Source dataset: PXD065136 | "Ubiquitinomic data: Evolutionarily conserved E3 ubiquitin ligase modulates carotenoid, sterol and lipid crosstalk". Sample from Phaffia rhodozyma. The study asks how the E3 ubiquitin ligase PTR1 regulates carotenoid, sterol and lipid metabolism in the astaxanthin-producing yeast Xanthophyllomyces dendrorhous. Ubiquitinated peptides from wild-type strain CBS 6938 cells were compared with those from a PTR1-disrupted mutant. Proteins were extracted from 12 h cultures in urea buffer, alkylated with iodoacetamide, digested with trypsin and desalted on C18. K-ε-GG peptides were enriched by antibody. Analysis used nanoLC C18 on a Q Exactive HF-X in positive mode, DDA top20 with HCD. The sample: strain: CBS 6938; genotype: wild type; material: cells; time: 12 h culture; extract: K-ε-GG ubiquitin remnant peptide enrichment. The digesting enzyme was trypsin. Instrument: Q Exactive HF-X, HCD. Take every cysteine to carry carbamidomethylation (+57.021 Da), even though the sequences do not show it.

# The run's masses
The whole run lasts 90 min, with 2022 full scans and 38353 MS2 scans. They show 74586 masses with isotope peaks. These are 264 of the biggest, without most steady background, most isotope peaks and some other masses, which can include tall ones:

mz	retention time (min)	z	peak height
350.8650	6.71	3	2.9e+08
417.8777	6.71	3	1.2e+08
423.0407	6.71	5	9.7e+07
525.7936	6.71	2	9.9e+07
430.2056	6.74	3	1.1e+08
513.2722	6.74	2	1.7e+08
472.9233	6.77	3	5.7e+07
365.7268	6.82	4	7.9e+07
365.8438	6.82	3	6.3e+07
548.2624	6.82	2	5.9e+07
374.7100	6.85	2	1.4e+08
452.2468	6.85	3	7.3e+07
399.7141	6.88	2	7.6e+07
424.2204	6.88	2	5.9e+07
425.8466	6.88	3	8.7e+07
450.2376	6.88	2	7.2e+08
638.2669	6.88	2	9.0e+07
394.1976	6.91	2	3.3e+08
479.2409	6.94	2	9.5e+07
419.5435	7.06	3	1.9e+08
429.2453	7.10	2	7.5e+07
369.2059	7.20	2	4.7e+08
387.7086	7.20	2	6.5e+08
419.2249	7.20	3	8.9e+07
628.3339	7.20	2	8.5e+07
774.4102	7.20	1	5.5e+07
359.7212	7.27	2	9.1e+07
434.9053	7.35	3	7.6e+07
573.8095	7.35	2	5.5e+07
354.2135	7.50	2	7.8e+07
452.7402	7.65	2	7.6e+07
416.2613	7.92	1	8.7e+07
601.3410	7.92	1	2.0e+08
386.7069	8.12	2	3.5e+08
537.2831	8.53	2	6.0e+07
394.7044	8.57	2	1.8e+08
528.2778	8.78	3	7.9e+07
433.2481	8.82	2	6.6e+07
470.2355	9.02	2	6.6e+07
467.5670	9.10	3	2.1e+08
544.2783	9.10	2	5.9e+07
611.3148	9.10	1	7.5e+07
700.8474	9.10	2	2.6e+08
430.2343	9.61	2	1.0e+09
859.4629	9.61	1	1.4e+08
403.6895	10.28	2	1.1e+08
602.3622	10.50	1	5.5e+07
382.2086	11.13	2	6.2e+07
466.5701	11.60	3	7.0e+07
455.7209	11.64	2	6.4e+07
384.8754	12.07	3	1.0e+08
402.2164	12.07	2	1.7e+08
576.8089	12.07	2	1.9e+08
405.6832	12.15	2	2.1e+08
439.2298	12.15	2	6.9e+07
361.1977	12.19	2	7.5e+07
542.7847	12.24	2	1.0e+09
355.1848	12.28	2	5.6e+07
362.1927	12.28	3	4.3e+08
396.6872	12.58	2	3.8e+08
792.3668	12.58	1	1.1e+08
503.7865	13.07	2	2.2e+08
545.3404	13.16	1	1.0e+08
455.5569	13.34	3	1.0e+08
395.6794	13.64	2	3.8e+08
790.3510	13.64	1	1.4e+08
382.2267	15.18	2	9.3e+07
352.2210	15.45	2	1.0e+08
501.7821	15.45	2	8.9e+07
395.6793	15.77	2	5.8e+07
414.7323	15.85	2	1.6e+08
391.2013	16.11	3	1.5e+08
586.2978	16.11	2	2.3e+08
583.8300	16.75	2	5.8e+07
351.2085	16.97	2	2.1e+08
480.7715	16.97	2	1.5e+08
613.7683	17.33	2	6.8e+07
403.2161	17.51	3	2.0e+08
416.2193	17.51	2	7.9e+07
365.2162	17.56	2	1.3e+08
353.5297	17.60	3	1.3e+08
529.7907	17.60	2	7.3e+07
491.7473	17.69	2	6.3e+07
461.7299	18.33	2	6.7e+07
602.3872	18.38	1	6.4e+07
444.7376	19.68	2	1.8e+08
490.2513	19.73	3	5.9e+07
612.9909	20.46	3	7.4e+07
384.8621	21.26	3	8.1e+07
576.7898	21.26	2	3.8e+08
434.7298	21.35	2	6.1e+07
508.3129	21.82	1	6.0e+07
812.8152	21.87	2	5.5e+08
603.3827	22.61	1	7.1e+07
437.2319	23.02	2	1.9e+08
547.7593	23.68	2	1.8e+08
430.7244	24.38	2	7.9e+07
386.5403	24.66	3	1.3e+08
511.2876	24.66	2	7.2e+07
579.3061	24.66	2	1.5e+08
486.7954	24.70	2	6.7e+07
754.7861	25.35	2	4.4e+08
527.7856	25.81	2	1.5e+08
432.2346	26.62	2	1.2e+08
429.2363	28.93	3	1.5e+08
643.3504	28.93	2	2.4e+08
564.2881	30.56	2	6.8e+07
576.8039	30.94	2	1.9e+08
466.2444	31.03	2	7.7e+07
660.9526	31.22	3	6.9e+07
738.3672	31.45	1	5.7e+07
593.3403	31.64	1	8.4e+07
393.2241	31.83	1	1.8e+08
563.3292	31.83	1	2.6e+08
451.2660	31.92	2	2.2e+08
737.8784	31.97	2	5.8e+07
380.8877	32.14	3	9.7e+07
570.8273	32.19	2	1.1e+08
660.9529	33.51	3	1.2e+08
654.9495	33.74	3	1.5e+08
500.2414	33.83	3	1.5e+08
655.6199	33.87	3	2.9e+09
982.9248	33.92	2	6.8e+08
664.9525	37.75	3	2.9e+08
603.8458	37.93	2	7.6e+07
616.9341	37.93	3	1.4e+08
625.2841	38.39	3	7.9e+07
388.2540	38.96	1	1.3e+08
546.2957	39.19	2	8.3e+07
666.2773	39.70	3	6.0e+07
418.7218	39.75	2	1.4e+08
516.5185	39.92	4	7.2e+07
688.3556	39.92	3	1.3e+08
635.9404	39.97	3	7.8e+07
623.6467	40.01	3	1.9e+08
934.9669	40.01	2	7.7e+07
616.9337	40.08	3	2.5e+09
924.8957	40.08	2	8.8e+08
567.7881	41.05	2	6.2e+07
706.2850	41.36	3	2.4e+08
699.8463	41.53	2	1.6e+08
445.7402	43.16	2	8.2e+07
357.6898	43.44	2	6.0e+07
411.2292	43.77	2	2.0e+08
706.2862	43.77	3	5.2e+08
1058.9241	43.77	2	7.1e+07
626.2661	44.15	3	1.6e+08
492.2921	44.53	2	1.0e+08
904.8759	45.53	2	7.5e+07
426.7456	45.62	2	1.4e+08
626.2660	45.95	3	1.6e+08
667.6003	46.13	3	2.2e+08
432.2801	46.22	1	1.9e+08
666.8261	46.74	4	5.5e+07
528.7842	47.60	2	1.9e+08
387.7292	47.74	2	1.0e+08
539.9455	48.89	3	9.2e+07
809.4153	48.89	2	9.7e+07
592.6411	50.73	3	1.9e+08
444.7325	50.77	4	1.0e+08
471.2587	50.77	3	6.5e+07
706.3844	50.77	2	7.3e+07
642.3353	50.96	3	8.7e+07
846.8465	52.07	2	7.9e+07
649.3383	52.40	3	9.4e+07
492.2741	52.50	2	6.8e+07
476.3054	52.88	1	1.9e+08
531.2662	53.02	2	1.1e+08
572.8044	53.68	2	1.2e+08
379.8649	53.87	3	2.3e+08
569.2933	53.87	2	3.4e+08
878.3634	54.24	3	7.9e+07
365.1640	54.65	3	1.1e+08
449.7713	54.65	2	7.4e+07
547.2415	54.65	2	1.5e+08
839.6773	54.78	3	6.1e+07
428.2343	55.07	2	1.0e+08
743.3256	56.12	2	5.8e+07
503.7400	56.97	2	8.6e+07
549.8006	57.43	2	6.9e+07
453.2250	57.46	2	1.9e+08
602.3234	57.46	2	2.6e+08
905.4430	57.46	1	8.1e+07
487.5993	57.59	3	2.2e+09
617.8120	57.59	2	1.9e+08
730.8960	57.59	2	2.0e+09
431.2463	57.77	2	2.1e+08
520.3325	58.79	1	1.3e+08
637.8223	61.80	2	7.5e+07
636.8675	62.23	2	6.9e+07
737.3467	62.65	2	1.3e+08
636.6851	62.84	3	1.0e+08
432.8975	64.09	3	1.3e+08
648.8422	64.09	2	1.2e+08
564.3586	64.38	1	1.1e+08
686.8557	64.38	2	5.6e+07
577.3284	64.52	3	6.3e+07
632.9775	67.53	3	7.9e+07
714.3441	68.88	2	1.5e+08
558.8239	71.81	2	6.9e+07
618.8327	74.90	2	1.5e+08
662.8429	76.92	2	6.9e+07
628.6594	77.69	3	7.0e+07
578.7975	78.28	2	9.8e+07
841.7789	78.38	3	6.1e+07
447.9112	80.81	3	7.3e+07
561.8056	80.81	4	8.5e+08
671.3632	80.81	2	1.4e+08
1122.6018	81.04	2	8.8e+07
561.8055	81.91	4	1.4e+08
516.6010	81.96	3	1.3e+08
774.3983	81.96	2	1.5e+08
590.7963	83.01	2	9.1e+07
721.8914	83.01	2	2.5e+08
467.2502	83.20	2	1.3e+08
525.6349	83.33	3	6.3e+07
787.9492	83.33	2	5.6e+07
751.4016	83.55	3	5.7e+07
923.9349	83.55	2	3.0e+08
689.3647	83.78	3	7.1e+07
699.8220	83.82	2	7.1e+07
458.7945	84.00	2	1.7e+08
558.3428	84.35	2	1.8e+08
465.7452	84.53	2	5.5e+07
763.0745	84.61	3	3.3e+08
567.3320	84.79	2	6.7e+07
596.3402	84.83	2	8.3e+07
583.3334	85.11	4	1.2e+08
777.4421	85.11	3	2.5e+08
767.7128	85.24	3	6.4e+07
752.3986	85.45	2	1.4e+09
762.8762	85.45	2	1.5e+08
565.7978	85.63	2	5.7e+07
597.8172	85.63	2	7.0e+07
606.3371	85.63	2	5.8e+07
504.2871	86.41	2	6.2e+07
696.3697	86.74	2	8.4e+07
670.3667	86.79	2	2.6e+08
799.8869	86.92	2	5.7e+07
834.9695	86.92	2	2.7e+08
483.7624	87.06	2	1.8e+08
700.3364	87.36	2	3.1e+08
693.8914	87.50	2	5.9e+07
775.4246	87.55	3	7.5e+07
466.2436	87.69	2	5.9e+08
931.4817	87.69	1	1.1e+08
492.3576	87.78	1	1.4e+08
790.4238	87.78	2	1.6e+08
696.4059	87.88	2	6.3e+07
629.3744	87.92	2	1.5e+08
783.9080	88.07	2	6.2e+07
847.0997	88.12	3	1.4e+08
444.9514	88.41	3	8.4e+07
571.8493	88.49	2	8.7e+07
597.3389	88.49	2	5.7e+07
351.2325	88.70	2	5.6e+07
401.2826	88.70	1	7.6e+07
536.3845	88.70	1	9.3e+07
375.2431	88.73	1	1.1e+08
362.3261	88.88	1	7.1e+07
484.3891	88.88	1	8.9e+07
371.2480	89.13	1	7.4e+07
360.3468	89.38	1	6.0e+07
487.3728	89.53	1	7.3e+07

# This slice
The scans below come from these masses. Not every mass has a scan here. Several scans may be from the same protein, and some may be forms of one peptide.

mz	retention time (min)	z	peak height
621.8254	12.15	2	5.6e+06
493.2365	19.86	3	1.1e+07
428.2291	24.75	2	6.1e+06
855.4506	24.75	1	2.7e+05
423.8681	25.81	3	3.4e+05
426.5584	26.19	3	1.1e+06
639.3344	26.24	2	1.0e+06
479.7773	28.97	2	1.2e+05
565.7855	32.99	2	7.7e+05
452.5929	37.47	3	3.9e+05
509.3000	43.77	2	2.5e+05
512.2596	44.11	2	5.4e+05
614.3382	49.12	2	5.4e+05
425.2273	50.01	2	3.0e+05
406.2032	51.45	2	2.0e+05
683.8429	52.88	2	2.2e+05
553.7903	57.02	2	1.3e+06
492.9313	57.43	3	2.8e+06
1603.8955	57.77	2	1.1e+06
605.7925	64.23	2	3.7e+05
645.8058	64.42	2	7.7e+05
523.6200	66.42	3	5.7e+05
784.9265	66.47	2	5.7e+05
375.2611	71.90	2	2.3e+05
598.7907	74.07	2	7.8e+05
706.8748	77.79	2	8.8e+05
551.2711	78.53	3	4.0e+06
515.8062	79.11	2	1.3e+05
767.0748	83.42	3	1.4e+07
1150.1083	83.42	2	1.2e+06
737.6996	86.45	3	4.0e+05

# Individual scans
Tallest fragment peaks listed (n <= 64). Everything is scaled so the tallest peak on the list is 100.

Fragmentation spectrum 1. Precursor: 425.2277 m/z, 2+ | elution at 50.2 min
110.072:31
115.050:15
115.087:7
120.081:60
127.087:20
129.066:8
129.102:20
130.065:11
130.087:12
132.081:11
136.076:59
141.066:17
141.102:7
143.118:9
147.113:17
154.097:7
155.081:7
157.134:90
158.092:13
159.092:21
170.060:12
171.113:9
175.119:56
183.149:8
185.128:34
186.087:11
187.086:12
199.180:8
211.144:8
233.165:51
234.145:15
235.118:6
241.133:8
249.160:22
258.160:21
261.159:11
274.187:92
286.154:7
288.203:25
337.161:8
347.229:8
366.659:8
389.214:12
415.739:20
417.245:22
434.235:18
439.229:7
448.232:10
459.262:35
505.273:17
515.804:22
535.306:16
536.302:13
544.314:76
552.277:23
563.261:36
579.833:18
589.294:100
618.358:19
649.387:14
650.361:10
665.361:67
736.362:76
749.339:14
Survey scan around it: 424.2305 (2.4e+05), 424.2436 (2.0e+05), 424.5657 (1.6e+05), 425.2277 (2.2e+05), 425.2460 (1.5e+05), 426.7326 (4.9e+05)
Match: IFGDEIR
Probability correct: 80%
Fragment annotation: [(175.119, "y1"), (288.203, "y2"), (417.245, "y3"), (589.294, "y5"), (736.362, "y6"), (261.159, "b2"), (158.092, "y1-NH3"), (233.165, "a2"), (120.081, "imm. F")]

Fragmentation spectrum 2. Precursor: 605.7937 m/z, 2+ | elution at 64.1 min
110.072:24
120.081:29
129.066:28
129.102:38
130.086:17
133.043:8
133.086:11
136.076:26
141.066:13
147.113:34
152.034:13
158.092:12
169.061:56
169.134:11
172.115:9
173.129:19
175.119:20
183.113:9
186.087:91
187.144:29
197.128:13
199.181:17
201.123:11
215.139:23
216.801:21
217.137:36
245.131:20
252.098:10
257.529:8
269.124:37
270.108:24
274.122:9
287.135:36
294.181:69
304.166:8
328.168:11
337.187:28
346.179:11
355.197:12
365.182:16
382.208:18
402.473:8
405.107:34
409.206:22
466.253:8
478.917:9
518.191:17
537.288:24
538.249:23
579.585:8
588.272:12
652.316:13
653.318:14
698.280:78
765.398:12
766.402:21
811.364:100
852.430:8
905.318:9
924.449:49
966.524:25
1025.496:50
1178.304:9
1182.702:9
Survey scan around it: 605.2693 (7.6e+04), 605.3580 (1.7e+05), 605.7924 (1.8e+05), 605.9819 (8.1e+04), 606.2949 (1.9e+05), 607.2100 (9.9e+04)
Match: GQTLLCEDFK
Probability correct: 99%
Fragment annotation: [(147.113, "y1"), (294.181, "y2"), (409.206, "y3"), (538.249, "y4"), (698.280, "y5"), (811.364, "y6"), (924.449, "y7"), (1025.496, "y8"), (186.087, "b2"), (287.135, "b3"), (129.102, "y1-H2O"), (130.086, "y1-NH3"), (169.061, "b2-NH3"), (269.124, "b3-H2O"), (270.108, "b3-NH3"), (382.208, "b4-H2O"), (158.092, "a2"), (187.144, "TL-CO internal"), (197.128, "TL-H2O internal"), (215.139, "TL internal"), (274.122, "LC internal"), (405.107, "CED internal"), (518.191, "LCED internal"), (120.081, "imm. F"), (133.043, "imm. C(cam)")]

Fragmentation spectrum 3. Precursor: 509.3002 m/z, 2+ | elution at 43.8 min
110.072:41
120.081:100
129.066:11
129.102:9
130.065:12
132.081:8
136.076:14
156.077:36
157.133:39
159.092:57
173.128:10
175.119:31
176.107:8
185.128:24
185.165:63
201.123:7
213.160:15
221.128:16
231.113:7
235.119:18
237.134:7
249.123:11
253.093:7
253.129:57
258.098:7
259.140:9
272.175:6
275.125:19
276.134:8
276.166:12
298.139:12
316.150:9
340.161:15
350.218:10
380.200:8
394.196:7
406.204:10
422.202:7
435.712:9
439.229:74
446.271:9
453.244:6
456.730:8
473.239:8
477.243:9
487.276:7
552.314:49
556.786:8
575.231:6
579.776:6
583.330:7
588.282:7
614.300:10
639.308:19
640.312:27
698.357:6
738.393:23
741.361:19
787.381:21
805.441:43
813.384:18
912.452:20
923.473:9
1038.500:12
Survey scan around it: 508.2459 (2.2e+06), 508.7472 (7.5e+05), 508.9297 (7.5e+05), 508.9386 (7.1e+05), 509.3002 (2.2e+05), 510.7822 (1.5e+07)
Match: VISTETIVR
Probability correct: 85%
Fragment annotation: [(175.119, "y1"), (805.441, "y7"), (213.160, "b2"), (185.165, "a2")]

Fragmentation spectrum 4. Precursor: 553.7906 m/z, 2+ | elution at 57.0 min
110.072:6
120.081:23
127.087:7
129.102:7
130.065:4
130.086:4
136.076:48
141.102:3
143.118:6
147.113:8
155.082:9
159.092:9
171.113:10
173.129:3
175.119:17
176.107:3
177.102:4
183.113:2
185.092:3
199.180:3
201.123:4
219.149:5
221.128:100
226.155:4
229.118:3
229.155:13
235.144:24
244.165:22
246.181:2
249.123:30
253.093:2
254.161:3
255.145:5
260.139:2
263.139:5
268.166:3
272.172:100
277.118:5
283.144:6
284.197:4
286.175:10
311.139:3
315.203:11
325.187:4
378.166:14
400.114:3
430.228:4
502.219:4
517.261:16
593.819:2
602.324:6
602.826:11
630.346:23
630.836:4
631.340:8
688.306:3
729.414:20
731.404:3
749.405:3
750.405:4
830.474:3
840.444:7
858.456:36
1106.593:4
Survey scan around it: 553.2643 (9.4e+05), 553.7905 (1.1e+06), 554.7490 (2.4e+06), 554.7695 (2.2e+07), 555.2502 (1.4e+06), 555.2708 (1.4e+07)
Match: TFEVISDAPK
Probability correct: 99%
Fragment annotation: [(147.113, "y1"), (244.165, "y2"), (315.203, "y3"), (430.228, "y4"), (517.261, "y5"), (630.346, "y6"), (729.414, "y7"), (858.456, "y8"), (249.123, "b2"), (378.166, "b3"), (129.102, "y1-H2O"), (130.086, "y1-NH3"), (226.155, "y2-H2O"), (840.444, "y8-H2O"), (221.128, "a2"), (173.129, "IS-CO internal"), (183.113, "IS-H2O internal"), (201.123, "IS internal"), (229.118, "EV internal"), (277.118, "FE internal"), (120.081, "imm. F")]

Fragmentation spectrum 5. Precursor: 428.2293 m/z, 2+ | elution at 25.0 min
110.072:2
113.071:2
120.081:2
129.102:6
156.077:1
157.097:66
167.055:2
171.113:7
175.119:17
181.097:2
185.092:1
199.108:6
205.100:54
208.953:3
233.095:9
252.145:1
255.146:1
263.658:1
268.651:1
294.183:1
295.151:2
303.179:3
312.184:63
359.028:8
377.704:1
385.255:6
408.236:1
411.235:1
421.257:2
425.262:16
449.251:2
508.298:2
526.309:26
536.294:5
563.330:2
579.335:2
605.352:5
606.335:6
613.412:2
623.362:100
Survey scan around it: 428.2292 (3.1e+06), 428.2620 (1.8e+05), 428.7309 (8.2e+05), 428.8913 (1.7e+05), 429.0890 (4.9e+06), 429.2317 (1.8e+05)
Match: TMPTLHR
Probability correct: 98%
Fragment annotation: [(175.119, "y1"), (425.262, "y3"), (526.309, "y4"), (263.658, "y4^2+"), (623.362, "y5"), (312.184, "y5^2+"), (377.704, "y6^2+"), (233.095, "b2"), (295.151, "y2-NH3"), (408.236, "y3-NH3"), (508.298, "y4-H2O"), (255.146, "y4-NH3^2+"), (605.352, "y5-H2O"), (606.335, "y5-NH3"), (303.179, "y5-H2O^2+"), (205.100, "a2"), (171.113, "PT-CO internal"), (181.097, "PT-H2O internal"), (199.108, "PT internal"), (449.251, "PTLH internal"), (110.072, "imm. H")]

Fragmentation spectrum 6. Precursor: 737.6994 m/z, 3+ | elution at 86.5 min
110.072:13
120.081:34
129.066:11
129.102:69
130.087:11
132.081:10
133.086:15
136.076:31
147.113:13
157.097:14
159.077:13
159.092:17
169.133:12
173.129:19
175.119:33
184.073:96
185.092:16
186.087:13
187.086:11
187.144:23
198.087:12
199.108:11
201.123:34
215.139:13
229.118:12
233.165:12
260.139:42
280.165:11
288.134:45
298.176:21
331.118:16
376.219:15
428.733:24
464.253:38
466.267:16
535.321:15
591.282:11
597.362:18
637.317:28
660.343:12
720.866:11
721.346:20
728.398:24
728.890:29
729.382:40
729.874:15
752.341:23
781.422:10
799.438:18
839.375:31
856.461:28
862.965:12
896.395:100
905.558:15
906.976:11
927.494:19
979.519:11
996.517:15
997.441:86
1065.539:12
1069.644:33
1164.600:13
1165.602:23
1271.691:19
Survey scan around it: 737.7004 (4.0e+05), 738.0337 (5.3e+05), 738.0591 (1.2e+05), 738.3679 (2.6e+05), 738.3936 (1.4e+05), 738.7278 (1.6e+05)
Match: TPVSVLMAGASSLTGSDSSSTGAK
Probability correct: 98%
Fragment annotation: [(147.113, "y1"), (376.219, "y4"), (637.317, "y7"), (752.341, "y8"), (839.375, "y9"), (896.395, "y10"), (997.441, "y11"), (199.108, "b2"), (298.176, "b3"), (597.362, "b6"), (728.398, "b7"), (799.438, "b8"), (856.461, "b9"), (927.494, "b10"), (129.102, "y1-H2O"), (130.087, "y1-NH3"), (201.123, "y2-NH3"), (280.165, "b3-H2O"), (466.267, "b5-H2O"), (781.422, "b8-H2O"), (996.517, "b11-H2O")]

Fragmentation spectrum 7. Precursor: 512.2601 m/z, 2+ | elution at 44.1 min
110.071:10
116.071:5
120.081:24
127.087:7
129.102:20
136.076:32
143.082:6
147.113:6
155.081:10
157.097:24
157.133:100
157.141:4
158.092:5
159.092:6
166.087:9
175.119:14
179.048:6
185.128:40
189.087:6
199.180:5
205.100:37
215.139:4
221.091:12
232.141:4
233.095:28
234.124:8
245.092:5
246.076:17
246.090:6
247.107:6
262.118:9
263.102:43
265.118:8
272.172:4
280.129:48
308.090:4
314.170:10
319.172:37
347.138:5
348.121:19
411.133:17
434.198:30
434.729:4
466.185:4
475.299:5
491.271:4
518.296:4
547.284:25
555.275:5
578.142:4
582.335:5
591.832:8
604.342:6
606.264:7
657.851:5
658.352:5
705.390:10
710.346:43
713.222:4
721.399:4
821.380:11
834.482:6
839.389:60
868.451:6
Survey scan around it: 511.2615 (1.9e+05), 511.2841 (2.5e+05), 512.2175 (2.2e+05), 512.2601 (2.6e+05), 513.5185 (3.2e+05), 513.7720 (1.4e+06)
Match: AIEYLDSGR
Probability correct: 99%
Fragment annotation: [(175.119, "y1"), (232.141, "y2"), (319.172, "y3"), (434.198, "y4"), (547.284, "y5"), (710.346, "y6"), (839.389, "y7"), (185.128, "b2"), (314.170, "b3"), (158.092, "y1-NH3"), (821.380, "y7-H2O"), (157.133, "a2"), (136.076, "imm. Y")]

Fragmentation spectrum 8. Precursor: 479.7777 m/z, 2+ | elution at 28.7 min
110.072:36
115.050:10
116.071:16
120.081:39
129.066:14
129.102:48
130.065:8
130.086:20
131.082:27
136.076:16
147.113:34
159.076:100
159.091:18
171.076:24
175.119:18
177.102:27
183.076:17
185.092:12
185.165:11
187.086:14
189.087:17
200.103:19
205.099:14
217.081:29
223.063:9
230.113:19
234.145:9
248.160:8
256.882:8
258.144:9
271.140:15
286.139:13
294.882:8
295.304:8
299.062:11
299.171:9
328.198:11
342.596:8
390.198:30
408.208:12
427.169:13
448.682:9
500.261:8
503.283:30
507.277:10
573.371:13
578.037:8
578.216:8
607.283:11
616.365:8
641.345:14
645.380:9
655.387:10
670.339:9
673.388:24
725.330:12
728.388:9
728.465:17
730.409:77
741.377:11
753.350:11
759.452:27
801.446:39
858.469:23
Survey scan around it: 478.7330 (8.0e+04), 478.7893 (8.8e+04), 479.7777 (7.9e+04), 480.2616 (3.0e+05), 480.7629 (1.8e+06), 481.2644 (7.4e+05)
Match: AQWAK[GG]LK
Probability correct: 50%
Fragment annotation: [(147.113, "y1"), (573.371, "y4"), (759.452, "y5"), (200.103, "b2"), (129.102, "y1-H2O"), (130.086, "y1-NH3"), (183.076, "b2-NH3"), (159.091, "imm. W")]
Apparently also in the isolation window: TGAGGLINEK (2+, m/z 480.26): b2 159.076, b3 230.113, y3 390.198, y4 503.283, y5 616.365, y6 673.388, y7 730.409, y8 801.446, y9 858.469

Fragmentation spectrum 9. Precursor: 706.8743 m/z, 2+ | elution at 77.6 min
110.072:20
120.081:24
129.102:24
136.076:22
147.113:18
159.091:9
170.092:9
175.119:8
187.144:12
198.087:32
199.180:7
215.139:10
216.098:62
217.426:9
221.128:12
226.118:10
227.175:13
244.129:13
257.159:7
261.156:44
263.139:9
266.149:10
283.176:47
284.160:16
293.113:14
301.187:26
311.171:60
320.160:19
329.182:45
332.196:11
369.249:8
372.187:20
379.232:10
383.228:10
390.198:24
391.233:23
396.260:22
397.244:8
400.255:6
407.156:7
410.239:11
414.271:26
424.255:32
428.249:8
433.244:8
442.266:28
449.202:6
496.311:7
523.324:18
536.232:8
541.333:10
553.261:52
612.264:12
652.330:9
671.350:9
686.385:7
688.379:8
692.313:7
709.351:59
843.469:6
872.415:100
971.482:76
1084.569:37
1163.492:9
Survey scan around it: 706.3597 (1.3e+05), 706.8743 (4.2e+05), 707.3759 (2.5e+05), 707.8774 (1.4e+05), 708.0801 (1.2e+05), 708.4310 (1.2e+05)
Match: GGTLLVYGVYENK
Probability correct: 99%
Fragment annotation: [(147.113, "y1"), (261.156, "y2"), (390.198, "y3"), (553.261, "y4"), (652.330, "y5"), (709.351, "y6"), (872.415, "y7"), (971.482, "y8"), (1084.569, "y9"), (216.098, "b3"), (329.182, "b4"), (442.266, "b5"), (541.333, "b6"), (129.102, "y1-H2O"), (244.129, "y2-NH3"), (372.187, "y3-H2O"), (536.232, "y4-NH3"), (198.087, "b3-H2O"), (311.171, "b4-H2O"), (424.255, "b5-H2O"), (523.324, "b6-H2O"), (686.385, "b7-H2O"), (301.187, "a4"), (414.271, "a5"), (187.144, "TL-CO internal"), (199.180, "LL-CO internal"), (215.139, "TL internal"), (227.175, "LL internal"), (263.139, "VY internal"), (293.113, "YE internal"), (320.160, "VYG internal"), (407.156, "YEN internal"), (433.244, "LVYG internal"), (449.202, "GVYE internal"), (136.076, "imm. Y")]

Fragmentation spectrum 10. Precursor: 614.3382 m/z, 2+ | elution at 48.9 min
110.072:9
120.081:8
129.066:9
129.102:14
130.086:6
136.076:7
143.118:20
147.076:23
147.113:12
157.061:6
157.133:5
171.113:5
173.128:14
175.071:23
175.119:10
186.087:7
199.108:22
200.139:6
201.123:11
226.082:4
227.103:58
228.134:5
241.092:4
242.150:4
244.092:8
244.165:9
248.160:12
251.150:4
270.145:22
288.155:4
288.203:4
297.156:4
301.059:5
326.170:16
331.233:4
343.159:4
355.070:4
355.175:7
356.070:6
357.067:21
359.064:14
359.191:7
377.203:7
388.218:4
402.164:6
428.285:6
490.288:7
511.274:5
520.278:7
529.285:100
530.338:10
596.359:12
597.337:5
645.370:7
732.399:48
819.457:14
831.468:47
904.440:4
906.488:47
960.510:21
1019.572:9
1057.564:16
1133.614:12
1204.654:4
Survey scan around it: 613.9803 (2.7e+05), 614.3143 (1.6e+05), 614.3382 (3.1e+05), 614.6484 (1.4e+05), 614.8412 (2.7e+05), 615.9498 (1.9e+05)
Match: GLPEVSDK[GG]IR
Probability correct: 99%
Fragment annotation: [(175.119, "y1"), (288.203, "y2"), (530.338, "y3"), (645.370, "y4"), (732.399, "y5"), (831.468, "y6"), (960.510, "y7"), (1057.564, "y8"), (529.285, "y8^2+"), (171.113, "b2"), (520.278, "y8-H2O^2+"), (143.118, "a2"), (326.170, "PEV internal")]

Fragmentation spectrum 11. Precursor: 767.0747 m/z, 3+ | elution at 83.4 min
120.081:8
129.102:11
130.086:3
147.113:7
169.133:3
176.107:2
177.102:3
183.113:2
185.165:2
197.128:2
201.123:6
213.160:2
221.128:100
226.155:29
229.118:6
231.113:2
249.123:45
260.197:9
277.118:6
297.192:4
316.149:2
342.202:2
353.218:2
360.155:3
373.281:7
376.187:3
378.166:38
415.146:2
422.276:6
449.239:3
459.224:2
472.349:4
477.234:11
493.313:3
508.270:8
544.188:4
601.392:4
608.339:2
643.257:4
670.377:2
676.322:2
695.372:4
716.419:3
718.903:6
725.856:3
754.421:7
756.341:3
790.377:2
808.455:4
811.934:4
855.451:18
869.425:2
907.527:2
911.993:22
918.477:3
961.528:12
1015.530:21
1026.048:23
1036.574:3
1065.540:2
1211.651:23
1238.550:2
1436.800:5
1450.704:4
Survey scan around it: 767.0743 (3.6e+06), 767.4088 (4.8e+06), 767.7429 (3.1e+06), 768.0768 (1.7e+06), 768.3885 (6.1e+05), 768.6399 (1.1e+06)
Against scan 4, the neutral mass is about 1192.64 Da heavier. Shared peaks include that scan's b2, b3 and y1. Moved by the same mass: scan 4's y2 to 1436.800 (y13 here).
Match: TFEVISDAPKPVPSDDEVLLK
Probability correct: 99%
Fragment annotation: [(147.113, "y1"), (260.197, "y2"), (373.281, "y3"), (472.349, "y4"), (601.392, "y5"), (716.419, "y6"), (918.477, "y8"), (1015.530, "y9"), (508.270, "y9^2+"), (1211.651, "y11"), (670.377, "y12^2+"), (1436.800, "y13"), (718.903, "y13^2+"), (754.421, "y14^2+"), (811.934, "y15^2+"), (855.451, "y16^2+"), (911.993, "y17^2+"), (961.528, "y18^2+"), (1026.048, "y19^2+"), (249.123, "b2"), (378.166, "b3"), (477.234, "b4"), (129.102, "y1-H2O"), (130.086, "y1-NH3"), (231.113, "b2-H2O"), (360.155, "b3-H2O"), (459.224, "b4-H2O"), (221.128, "a2"), (449.239, "a4"), (169.133, "PV-CO internal"), (183.113, "IS-H2O internal"), (185.165, "VI-CO internal"), (197.128, "PV internal"), (201.123, "IS internal"), (213.160, "VI internal"), (226.155, "PK internal"), (229.118, "EV internal"), (277.118, "FE internal"), (297.192, "APK internal"), (316.149, "ISD internal"), (342.202, "EVI internal"), (376.187, "FEV internal"), (415.146, "PSDD internal"), (422.276, "PKPV internal"), (544.188, "PSDDE internal"), (643.257, "PSDDEV internal"), (120.081, "imm. F")]

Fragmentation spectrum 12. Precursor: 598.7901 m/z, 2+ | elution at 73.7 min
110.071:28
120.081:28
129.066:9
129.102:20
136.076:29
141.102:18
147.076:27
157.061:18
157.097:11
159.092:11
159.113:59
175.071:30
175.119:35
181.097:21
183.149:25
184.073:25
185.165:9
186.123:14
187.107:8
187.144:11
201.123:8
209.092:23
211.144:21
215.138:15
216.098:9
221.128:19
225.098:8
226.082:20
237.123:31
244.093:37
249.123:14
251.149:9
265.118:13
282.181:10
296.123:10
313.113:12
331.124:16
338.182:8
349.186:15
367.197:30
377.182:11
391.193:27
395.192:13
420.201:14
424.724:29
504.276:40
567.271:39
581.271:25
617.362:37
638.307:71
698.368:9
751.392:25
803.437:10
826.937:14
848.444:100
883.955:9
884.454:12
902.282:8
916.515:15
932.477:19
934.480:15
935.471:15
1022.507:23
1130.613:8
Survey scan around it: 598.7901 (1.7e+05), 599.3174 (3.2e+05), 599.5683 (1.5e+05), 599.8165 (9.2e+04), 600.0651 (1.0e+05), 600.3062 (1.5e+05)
Match: SSSSPLAFMNR
Probability correct: 99%
Fragment annotation: [(175.119, "y1"), (420.201, "y3"), (567.271, "y4"), (638.307, "y5"), (751.392, "y6"), (848.444, "y7"), (424.724, "y7^2+"), (935.471, "y8"), (1022.507, "y9"), (175.071, "b2"), (157.061, "b2-H2O"), (244.093, "b3-H2O"), (331.124, "b4-H2O"), (147.076, "a2"), (282.181, "PLA internal"), (120.081, "imm. F")]

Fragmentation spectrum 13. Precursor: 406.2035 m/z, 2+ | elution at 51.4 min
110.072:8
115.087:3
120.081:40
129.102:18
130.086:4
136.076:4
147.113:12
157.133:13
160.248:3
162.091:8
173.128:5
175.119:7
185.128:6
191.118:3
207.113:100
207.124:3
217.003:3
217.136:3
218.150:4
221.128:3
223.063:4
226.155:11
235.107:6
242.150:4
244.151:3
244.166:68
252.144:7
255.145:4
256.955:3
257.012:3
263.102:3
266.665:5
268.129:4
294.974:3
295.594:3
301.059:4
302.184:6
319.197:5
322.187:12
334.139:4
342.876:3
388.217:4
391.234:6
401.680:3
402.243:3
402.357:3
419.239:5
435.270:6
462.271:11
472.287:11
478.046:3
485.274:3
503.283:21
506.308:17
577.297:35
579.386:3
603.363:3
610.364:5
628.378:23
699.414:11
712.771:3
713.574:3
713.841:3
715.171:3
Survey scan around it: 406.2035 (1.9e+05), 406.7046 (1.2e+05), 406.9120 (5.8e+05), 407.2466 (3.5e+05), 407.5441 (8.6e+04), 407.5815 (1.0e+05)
Match: SFDAFPK
Probability correct: 99%
Fragment annotation: [(147.113, "y1"), (244.166, "y2"), (391.234, "y3"), (462.271, "y4"), (577.297, "y5"), (235.107, "b2"), (129.102, "y1-H2O"), (130.086, "y1-NH3"), (226.155, "y2-H2O"), (207.113, "a2"), (263.102, "FD internal"), (334.139, "FDA internal"), (120.081, "imm. F")]
Apparently also in the isolation window: LAGVSIPR (2+, m/z 406.75): y1 175.119, b2 185.128, b3 242.150, y4 472.287, y6 628.378, y7 699.414

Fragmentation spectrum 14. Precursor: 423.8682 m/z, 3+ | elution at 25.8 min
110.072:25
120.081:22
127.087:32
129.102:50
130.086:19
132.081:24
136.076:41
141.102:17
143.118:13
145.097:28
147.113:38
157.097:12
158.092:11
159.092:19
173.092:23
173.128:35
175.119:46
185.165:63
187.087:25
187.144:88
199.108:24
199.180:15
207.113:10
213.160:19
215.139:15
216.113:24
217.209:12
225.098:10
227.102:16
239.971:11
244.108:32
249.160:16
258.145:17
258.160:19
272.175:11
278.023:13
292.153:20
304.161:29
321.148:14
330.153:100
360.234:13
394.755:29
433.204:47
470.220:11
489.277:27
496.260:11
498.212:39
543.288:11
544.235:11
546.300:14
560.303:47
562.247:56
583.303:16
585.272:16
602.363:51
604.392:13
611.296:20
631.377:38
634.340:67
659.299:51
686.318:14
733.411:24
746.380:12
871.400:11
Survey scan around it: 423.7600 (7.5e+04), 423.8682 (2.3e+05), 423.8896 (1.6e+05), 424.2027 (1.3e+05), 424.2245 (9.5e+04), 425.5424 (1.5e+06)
Match: MTHAGIPEEER
Probability correct: 99%
Fragment annotation: [(175.119, "y1"), (304.161, "y2"), (433.204, "y3"), (562.247, "y4"), (659.299, "y5"), (330.153, "y5^2+"), (498.212, "b5"), (611.296, "b6"), (158.092, "y1-NH3"), (544.235, "y4-H2O"), (321.148, "y5-H2O^2+"), (470.220, "a5"), (583.303, "a6"), (110.072, "imm. H")]

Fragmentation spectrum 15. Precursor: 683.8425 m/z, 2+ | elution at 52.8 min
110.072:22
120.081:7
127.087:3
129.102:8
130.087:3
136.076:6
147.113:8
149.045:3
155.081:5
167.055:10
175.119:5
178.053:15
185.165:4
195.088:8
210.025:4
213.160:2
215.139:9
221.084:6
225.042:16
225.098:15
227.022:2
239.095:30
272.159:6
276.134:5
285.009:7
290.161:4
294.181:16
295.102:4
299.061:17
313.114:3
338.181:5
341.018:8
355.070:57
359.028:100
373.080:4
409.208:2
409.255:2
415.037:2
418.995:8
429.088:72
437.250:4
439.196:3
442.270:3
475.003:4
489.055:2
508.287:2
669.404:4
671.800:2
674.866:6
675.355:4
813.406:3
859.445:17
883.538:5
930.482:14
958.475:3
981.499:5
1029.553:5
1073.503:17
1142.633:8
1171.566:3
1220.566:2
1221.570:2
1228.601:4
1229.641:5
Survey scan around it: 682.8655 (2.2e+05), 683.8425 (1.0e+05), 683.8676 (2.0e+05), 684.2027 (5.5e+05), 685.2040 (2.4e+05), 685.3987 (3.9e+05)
Compared with scan 2, this peptide measures about 156.10 Da heavier. Recurring here: scan 2's y1, y2 and y3.
Match: RGQTLLCEDFK
Probability correct: 70%
Fragment annotation: [(147.113, "y1"), (294.181, "y2"), (409.208, "y3"), (669.404, "b6"), (958.475, "b8"), (1073.503, "b9"), (1220.566, "b10"), (129.102, "y1-H2O"), (130.087, "y1-NH3"), (120.081, "imm. F"), (1221.570, "b10 isotope")]
Apparently also in the isolation window: HSLVAPSLMAGQR (2+, m/z 683.87): y1 175.119, b2 225.098, b3 338.181, b4 437.250, b5 508.287, y6 675.355, y8 859.445, y9 930.482, y10 1029.553, y11 1142.633

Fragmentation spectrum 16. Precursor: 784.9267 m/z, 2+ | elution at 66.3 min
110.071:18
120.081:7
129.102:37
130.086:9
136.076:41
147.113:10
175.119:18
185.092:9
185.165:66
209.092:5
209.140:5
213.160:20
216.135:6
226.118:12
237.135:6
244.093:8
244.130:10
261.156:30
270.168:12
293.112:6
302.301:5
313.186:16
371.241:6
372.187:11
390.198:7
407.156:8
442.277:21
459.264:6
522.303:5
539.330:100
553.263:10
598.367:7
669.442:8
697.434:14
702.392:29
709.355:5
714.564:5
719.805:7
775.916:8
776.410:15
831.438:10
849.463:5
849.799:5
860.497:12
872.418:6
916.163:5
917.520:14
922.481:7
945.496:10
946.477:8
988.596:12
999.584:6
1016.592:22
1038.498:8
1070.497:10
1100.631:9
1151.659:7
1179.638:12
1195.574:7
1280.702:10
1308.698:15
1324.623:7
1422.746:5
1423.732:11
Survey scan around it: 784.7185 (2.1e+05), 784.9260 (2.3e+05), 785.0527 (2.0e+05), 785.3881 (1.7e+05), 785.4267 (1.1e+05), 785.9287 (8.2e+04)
Compared with scan 9, this peptide measures about 156.10 Da heavier. Shared peaks include that scan's y1, y2, y3, y4, y6 and y7. Moved by the same mass: that scan's b5 to 598.367 (b6 here), b6 to 697.434 (b7 here).
Match: RGGTLLVYGVYENK
Probability correct: 99%
Fragment annotation: [(147.113, "y1"), (261.156, "y2"), (390.198, "y3"), (553.263, "y4"), (709.355, "y6"), (872.418, "y7"), (598.367, "b6"), (697.434, "b7"), (860.497, "b8"), (917.520, "b9"), (459.264, "b9^2+"), (1016.592, "b10"), (1308.698, "b12"), (1422.746, "b13"), (129.102, "y1-H2O"), (130.086, "y1-NH3"), (244.130, "y2-NH3"), (372.187, "y3-H2O"), (1280.702, "y11-H2O"), (669.442, "a7"), (988.596, "a10"), (775.916, "prec-H2O^2+"), (776.410, "prec-NH3^2+"), (407.156, "YEN internal"), (136.076, "imm. Y")]
Apparently also in the isolation window: LVPSKPM[Oxidation]CVESYNEYPPLGR (3+, m/z 784.72): y1 175.119, b2 213.160, y4 442.277, y5 539.330, y6 702.392, y7 831.438, y10 1195.574, y11 1324.623

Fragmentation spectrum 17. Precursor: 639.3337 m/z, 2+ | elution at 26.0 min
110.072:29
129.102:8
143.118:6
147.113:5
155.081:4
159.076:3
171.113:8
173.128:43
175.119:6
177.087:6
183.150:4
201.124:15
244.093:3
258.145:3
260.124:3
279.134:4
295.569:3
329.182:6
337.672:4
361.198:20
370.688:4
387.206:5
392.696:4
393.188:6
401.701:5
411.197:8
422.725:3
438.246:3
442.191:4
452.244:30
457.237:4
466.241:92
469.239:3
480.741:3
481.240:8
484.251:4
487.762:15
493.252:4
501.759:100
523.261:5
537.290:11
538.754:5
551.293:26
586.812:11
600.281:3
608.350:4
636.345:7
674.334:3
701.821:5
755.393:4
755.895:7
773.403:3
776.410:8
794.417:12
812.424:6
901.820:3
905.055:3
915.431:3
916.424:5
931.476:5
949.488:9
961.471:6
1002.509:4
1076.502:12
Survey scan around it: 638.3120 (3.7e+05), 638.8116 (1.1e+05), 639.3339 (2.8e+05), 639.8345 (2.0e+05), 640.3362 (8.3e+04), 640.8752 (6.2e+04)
Match: SIQHGISAHAVAS
Probability correct: 99%
Fragment annotation: [(177.087, "y2"), (484.251, "y5"), (812.424, "y9"), (949.488, "y10"), (201.124, "b2"), (329.182, "b3"), (466.241, "b4"), (523.261, "b5"), (636.345, "b6"), (794.417, "b8"), (931.476, "b9"), (1002.509, "b10"), (501.759, "b10^2+"), (551.293, "b11^2+"), (586.812, "b12^2+"), (159.076, "y2-H2O"), (258.145, "y3-H2O"), (776.410, "b8-H2O"), (457.237, "b9-H2O^2+"), (493.252, "b10-NH3^2+"), (173.128, "a2"), (438.246, "a4"), (608.350, "a6"), (143.118, "GI-CO internal"), (171.113, "GI internal"), (110.072, "imm. H")]

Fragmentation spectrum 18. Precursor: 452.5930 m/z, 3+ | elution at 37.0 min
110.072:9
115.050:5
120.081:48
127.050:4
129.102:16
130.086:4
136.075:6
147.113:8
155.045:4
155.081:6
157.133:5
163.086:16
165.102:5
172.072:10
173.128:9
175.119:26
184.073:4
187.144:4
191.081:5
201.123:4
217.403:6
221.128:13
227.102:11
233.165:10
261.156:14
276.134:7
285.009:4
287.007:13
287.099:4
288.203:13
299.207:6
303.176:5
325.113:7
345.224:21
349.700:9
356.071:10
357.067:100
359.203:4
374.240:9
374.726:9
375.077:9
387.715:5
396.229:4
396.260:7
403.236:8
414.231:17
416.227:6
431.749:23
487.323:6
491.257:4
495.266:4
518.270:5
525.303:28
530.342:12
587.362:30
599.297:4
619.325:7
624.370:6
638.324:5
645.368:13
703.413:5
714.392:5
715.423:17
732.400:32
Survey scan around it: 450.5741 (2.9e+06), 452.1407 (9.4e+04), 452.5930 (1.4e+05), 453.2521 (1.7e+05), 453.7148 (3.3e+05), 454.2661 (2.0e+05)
Compared with scan 10, the neutral mass is about 128.10 Da heavier. Shared peaks include scan 10's y1, y2, y3, y4 and y5. Moved by the same mass: that scan's b2 to 299.207 (b3 here).
Match: KGLPEVSDK[GG]IR
Probability correct: 99%
Fragment annotation: [(175.119, "y1"), (288.203, "y2"), (530.342, "y3"), (645.368, "y4"), (732.400, "y5"), (299.207, "b3"), (396.260, "b4"), (525.303, "b5"), (624.370, "b6"), (714.392, "y5-H2O")]
Apparently also in the isolation window: GNDMILGGK (2+, m/z 452.73): y1 147.113, b2 172.072, y3 261.156, b3 287.099, y4 374.240, y5 487.323

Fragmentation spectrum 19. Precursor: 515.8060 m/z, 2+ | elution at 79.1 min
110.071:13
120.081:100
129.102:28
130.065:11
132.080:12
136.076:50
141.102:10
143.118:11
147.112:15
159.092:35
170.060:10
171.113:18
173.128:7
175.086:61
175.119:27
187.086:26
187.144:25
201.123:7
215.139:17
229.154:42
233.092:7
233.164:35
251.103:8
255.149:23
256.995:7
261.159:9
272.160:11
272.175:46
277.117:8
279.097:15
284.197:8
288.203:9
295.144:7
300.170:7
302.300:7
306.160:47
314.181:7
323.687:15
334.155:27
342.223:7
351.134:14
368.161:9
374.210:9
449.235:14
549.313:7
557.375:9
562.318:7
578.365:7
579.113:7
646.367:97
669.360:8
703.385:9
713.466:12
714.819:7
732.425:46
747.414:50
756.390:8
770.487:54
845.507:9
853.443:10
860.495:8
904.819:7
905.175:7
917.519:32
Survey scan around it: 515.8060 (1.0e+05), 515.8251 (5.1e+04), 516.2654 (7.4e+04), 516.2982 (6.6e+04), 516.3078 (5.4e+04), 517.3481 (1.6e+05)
Match: LGITPNFIR
Probability correct: 99%
Fragment annotation: [(175.119, "y1"), (288.203, "y2"), (549.313, "y4"), (646.367, "y5"), (323.687, "y5^2+"), (747.414, "y6"), (374.210, "y6^2+"), (860.495, "y7"), (917.519, "y8"), (171.113, "b2"), (284.197, "b3"), (143.118, "a2"), (272.160, "GIT internal"), (120.081, "imm. F")]
Apparently also in the isolation window: WIGLLGSASK (2+, m/z 516.30): y1 147.112, b2 300.170, y5 449.235, y6 562.318, y8 732.425, y9 845.507

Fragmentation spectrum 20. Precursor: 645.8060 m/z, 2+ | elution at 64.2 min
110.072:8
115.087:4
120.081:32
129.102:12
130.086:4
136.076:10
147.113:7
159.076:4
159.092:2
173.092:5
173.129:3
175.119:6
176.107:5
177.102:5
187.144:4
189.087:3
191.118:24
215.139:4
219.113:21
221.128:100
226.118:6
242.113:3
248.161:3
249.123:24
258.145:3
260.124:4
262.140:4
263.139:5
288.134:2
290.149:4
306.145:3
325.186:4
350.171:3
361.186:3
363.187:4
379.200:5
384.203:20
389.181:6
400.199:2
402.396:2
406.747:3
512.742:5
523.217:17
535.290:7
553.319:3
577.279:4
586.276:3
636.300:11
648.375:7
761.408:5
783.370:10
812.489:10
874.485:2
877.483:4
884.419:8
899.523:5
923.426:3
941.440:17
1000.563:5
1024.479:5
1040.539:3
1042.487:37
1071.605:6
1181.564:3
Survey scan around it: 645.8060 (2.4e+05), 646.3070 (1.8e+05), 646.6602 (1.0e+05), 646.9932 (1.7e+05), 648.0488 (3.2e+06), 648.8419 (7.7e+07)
Match: TFTGTFICTDK
Probability correct: 99%
Fragment annotation: [(147.113, "y1"), (262.140, "y2"), (363.187, "y3"), (523.217, "y4"), (636.300, "y5"), (783.370, "y6"), (884.419, "y7"), (941.440, "y8"), (1042.487, "y9"), (249.123, "b2"), (350.171, "b3"), (129.102, "y1-H2O"), (130.086, "y1-NH3"), (923.426, "y8-H2O"), (1024.479, "y9-H2O"), (512.742, "y9-H2O^2+"), (586.276, "y10-H2O^2+"), (389.181, "b4-H2O"), (221.128, "a2"), (159.076, "TG internal"), (242.113, "TGT-H2O internal"), (260.124, "TGT internal"), (288.134, "FTG-H2O internal"), (306.145, "FTG internal"), (120.081, "imm. F")]
Apparently also in the isolation window: AFATSPQVLVEK (2+, m/z 645.36): b2 219.113, b3 290.149, y7 812.489, y8 899.523, y9 1000.563, y10 1071.605

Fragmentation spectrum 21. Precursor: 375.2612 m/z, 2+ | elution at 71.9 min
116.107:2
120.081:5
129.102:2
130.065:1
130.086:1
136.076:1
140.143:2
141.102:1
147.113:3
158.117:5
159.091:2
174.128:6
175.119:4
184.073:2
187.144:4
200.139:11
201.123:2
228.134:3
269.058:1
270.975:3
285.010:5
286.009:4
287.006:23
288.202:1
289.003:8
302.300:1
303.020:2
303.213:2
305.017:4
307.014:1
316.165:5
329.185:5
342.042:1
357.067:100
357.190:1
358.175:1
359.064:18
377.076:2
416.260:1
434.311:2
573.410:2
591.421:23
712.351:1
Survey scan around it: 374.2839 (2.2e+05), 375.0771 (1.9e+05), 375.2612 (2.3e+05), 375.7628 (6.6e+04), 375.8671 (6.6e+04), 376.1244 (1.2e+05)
Match: no reliable match

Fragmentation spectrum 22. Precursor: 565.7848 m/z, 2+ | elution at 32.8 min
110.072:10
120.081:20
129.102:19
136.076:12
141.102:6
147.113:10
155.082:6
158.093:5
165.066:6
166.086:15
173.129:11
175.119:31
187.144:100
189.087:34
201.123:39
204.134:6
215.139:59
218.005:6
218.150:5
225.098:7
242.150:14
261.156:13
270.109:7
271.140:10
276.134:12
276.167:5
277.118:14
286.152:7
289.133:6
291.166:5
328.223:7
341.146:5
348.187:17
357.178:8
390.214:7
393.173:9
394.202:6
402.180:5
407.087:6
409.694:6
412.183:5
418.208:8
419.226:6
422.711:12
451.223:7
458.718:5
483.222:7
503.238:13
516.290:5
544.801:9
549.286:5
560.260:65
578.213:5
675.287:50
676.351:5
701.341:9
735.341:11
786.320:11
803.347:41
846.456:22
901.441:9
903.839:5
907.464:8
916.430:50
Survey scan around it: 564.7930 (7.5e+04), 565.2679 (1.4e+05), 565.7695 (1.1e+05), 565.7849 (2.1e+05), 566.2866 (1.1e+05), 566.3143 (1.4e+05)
Match: TIIQDGPACR
Probability correct: 99%
Fragment annotation: [(175.119, "y1"), (503.238, "y4"), (560.260, "y5"), (675.287, "y6"), (803.347, "y7"), (402.180, "y7^2+"), (916.430, "y8"), (458.718, "y8^2+"), (215.139, "b2"), (328.223, "b3"), (158.093, "y1-NH3"), (786.320, "y7-NH3"), (393.173, "y7-H2O^2+"), (187.144, "a2"), (155.082, "GP internal"), (242.150, "IQ internal"), (270.109, "DGP internal"), (341.146, "DGPA internal"), (357.178, "IQD internal")]

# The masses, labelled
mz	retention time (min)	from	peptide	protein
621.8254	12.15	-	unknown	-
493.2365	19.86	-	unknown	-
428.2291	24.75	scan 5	TMPTLHR	Predicted membrane protein (A0A0F7STS9)
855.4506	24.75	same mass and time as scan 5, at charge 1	TMPTLHR	Predicted membrane protein (A0A0F7STS9)
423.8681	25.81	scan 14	MTHAGIPEEER	cystathionine gamma-lyase (A0A0F7SW21)
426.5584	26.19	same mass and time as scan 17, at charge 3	SIQHGISAHAVAS	cystathionine gamma-lyase (A0A0F7SW21)
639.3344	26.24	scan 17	SIQHGISAHAVAS	cystathionine gamma-lyase (A0A0F7SW21)
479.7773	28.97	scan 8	AQWAK[GG]LK (uncertain)	-like protein (A0A0F7SV47), if the peptide is right
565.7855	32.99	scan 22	TIIQDGPACR	COPII vesicle protein (A0A0F7SFH4)
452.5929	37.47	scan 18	KGLPEVSDK[GG]IR	cystathionine gamma-lyase (A0A0F7SW21)
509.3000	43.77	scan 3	VISTETIVR	cystathionine gamma-lyase (A0A0F7SW21)
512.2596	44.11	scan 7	AIEYLDSGR	-like protein (A0A0F7SV47)
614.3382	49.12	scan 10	GLPEVSDK[GG]IR	cystathionine gamma-lyase (A0A0F7SW21)
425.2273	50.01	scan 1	IFGDEIR (uncertain)	-like protein (A0A0F7SV47), if the peptide is right
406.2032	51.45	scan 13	SFDAFPK	COPII vesicle protein (A0A0F7SFH4)
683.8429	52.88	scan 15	RGQTLLCEDFK (uncertain)	-like protein (A0A0F7SV47), if the peptide is right
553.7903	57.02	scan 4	TFEVISDAPK	-like protein (A0A0F7SV47)
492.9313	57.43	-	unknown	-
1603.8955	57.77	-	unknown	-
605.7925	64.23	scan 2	GQTLLCEDFK	-like protein (A0A0F7SV47)
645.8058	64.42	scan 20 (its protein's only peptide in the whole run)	TFTGTFICTDK	U1 snRNP component (A0A0F7ST67) (rests on one peptide)
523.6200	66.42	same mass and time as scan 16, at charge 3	RGGTLLVYGVYENK	-like protein (A0A0F7SV47)
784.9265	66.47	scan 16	RGGTLLVYGVYENK	-like protein (A0A0F7SV47)
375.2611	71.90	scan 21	unknown	-
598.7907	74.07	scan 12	SSSSPLAFMNR	Predicted membrane protein (A0A0F7STS9)
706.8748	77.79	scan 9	GGTLLVYGVYENK	-like protein (A0A0F7SV47)
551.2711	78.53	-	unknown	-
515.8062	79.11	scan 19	LGITPNFIR	cystathionine gamma-lyase (A0A0F7SW21)
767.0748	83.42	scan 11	TFEVISDAPKPVPSDDEVLLK	-like protein (A0A0F7SV47)
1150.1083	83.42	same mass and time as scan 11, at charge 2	TFEVISDAPKPVPSDDEVLLK	-like protein (A0A0F7SV47)
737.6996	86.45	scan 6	TPVSVLMAGASSLTGSDSSSTGAK	Predicted membrane protein (A0A0F7STS9)

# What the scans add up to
- Scans 2, 4, 7, 9, 11 and 16: 6 peptides of -like protein (A0A0F7SV47, Phaffia rhodozyma). These scans cover residues 15-35, 102-111, 258-271 and 301-309 of its 344 residues. Scans 1, 8 and 15 may belong here too.
- Scans 3, 10, 14, 17, 18 and 19: 6 peptides of cystathionine gamma-lyase (A0A0F7SW21, Phaffia rhodozyma). These scans cover residues 157-165, 221-231, 260-272, 368-378 and 381-389 of its 415 residues.
- Scans 5, 6 and 12: 3 peptides of Predicted membrane protein (A0A0F7STS9, Phaffia rhodozyma). These scans cover residues 61-71, 76-82 and 98-121 of its 334 residues.
- Scans 13 and 22: 2 peptides of COPII vesicle protein (A0A0F7SFH4, Phaffia rhodozyma). These scans cover residues 71-77 and 229-238 of its 433 residues.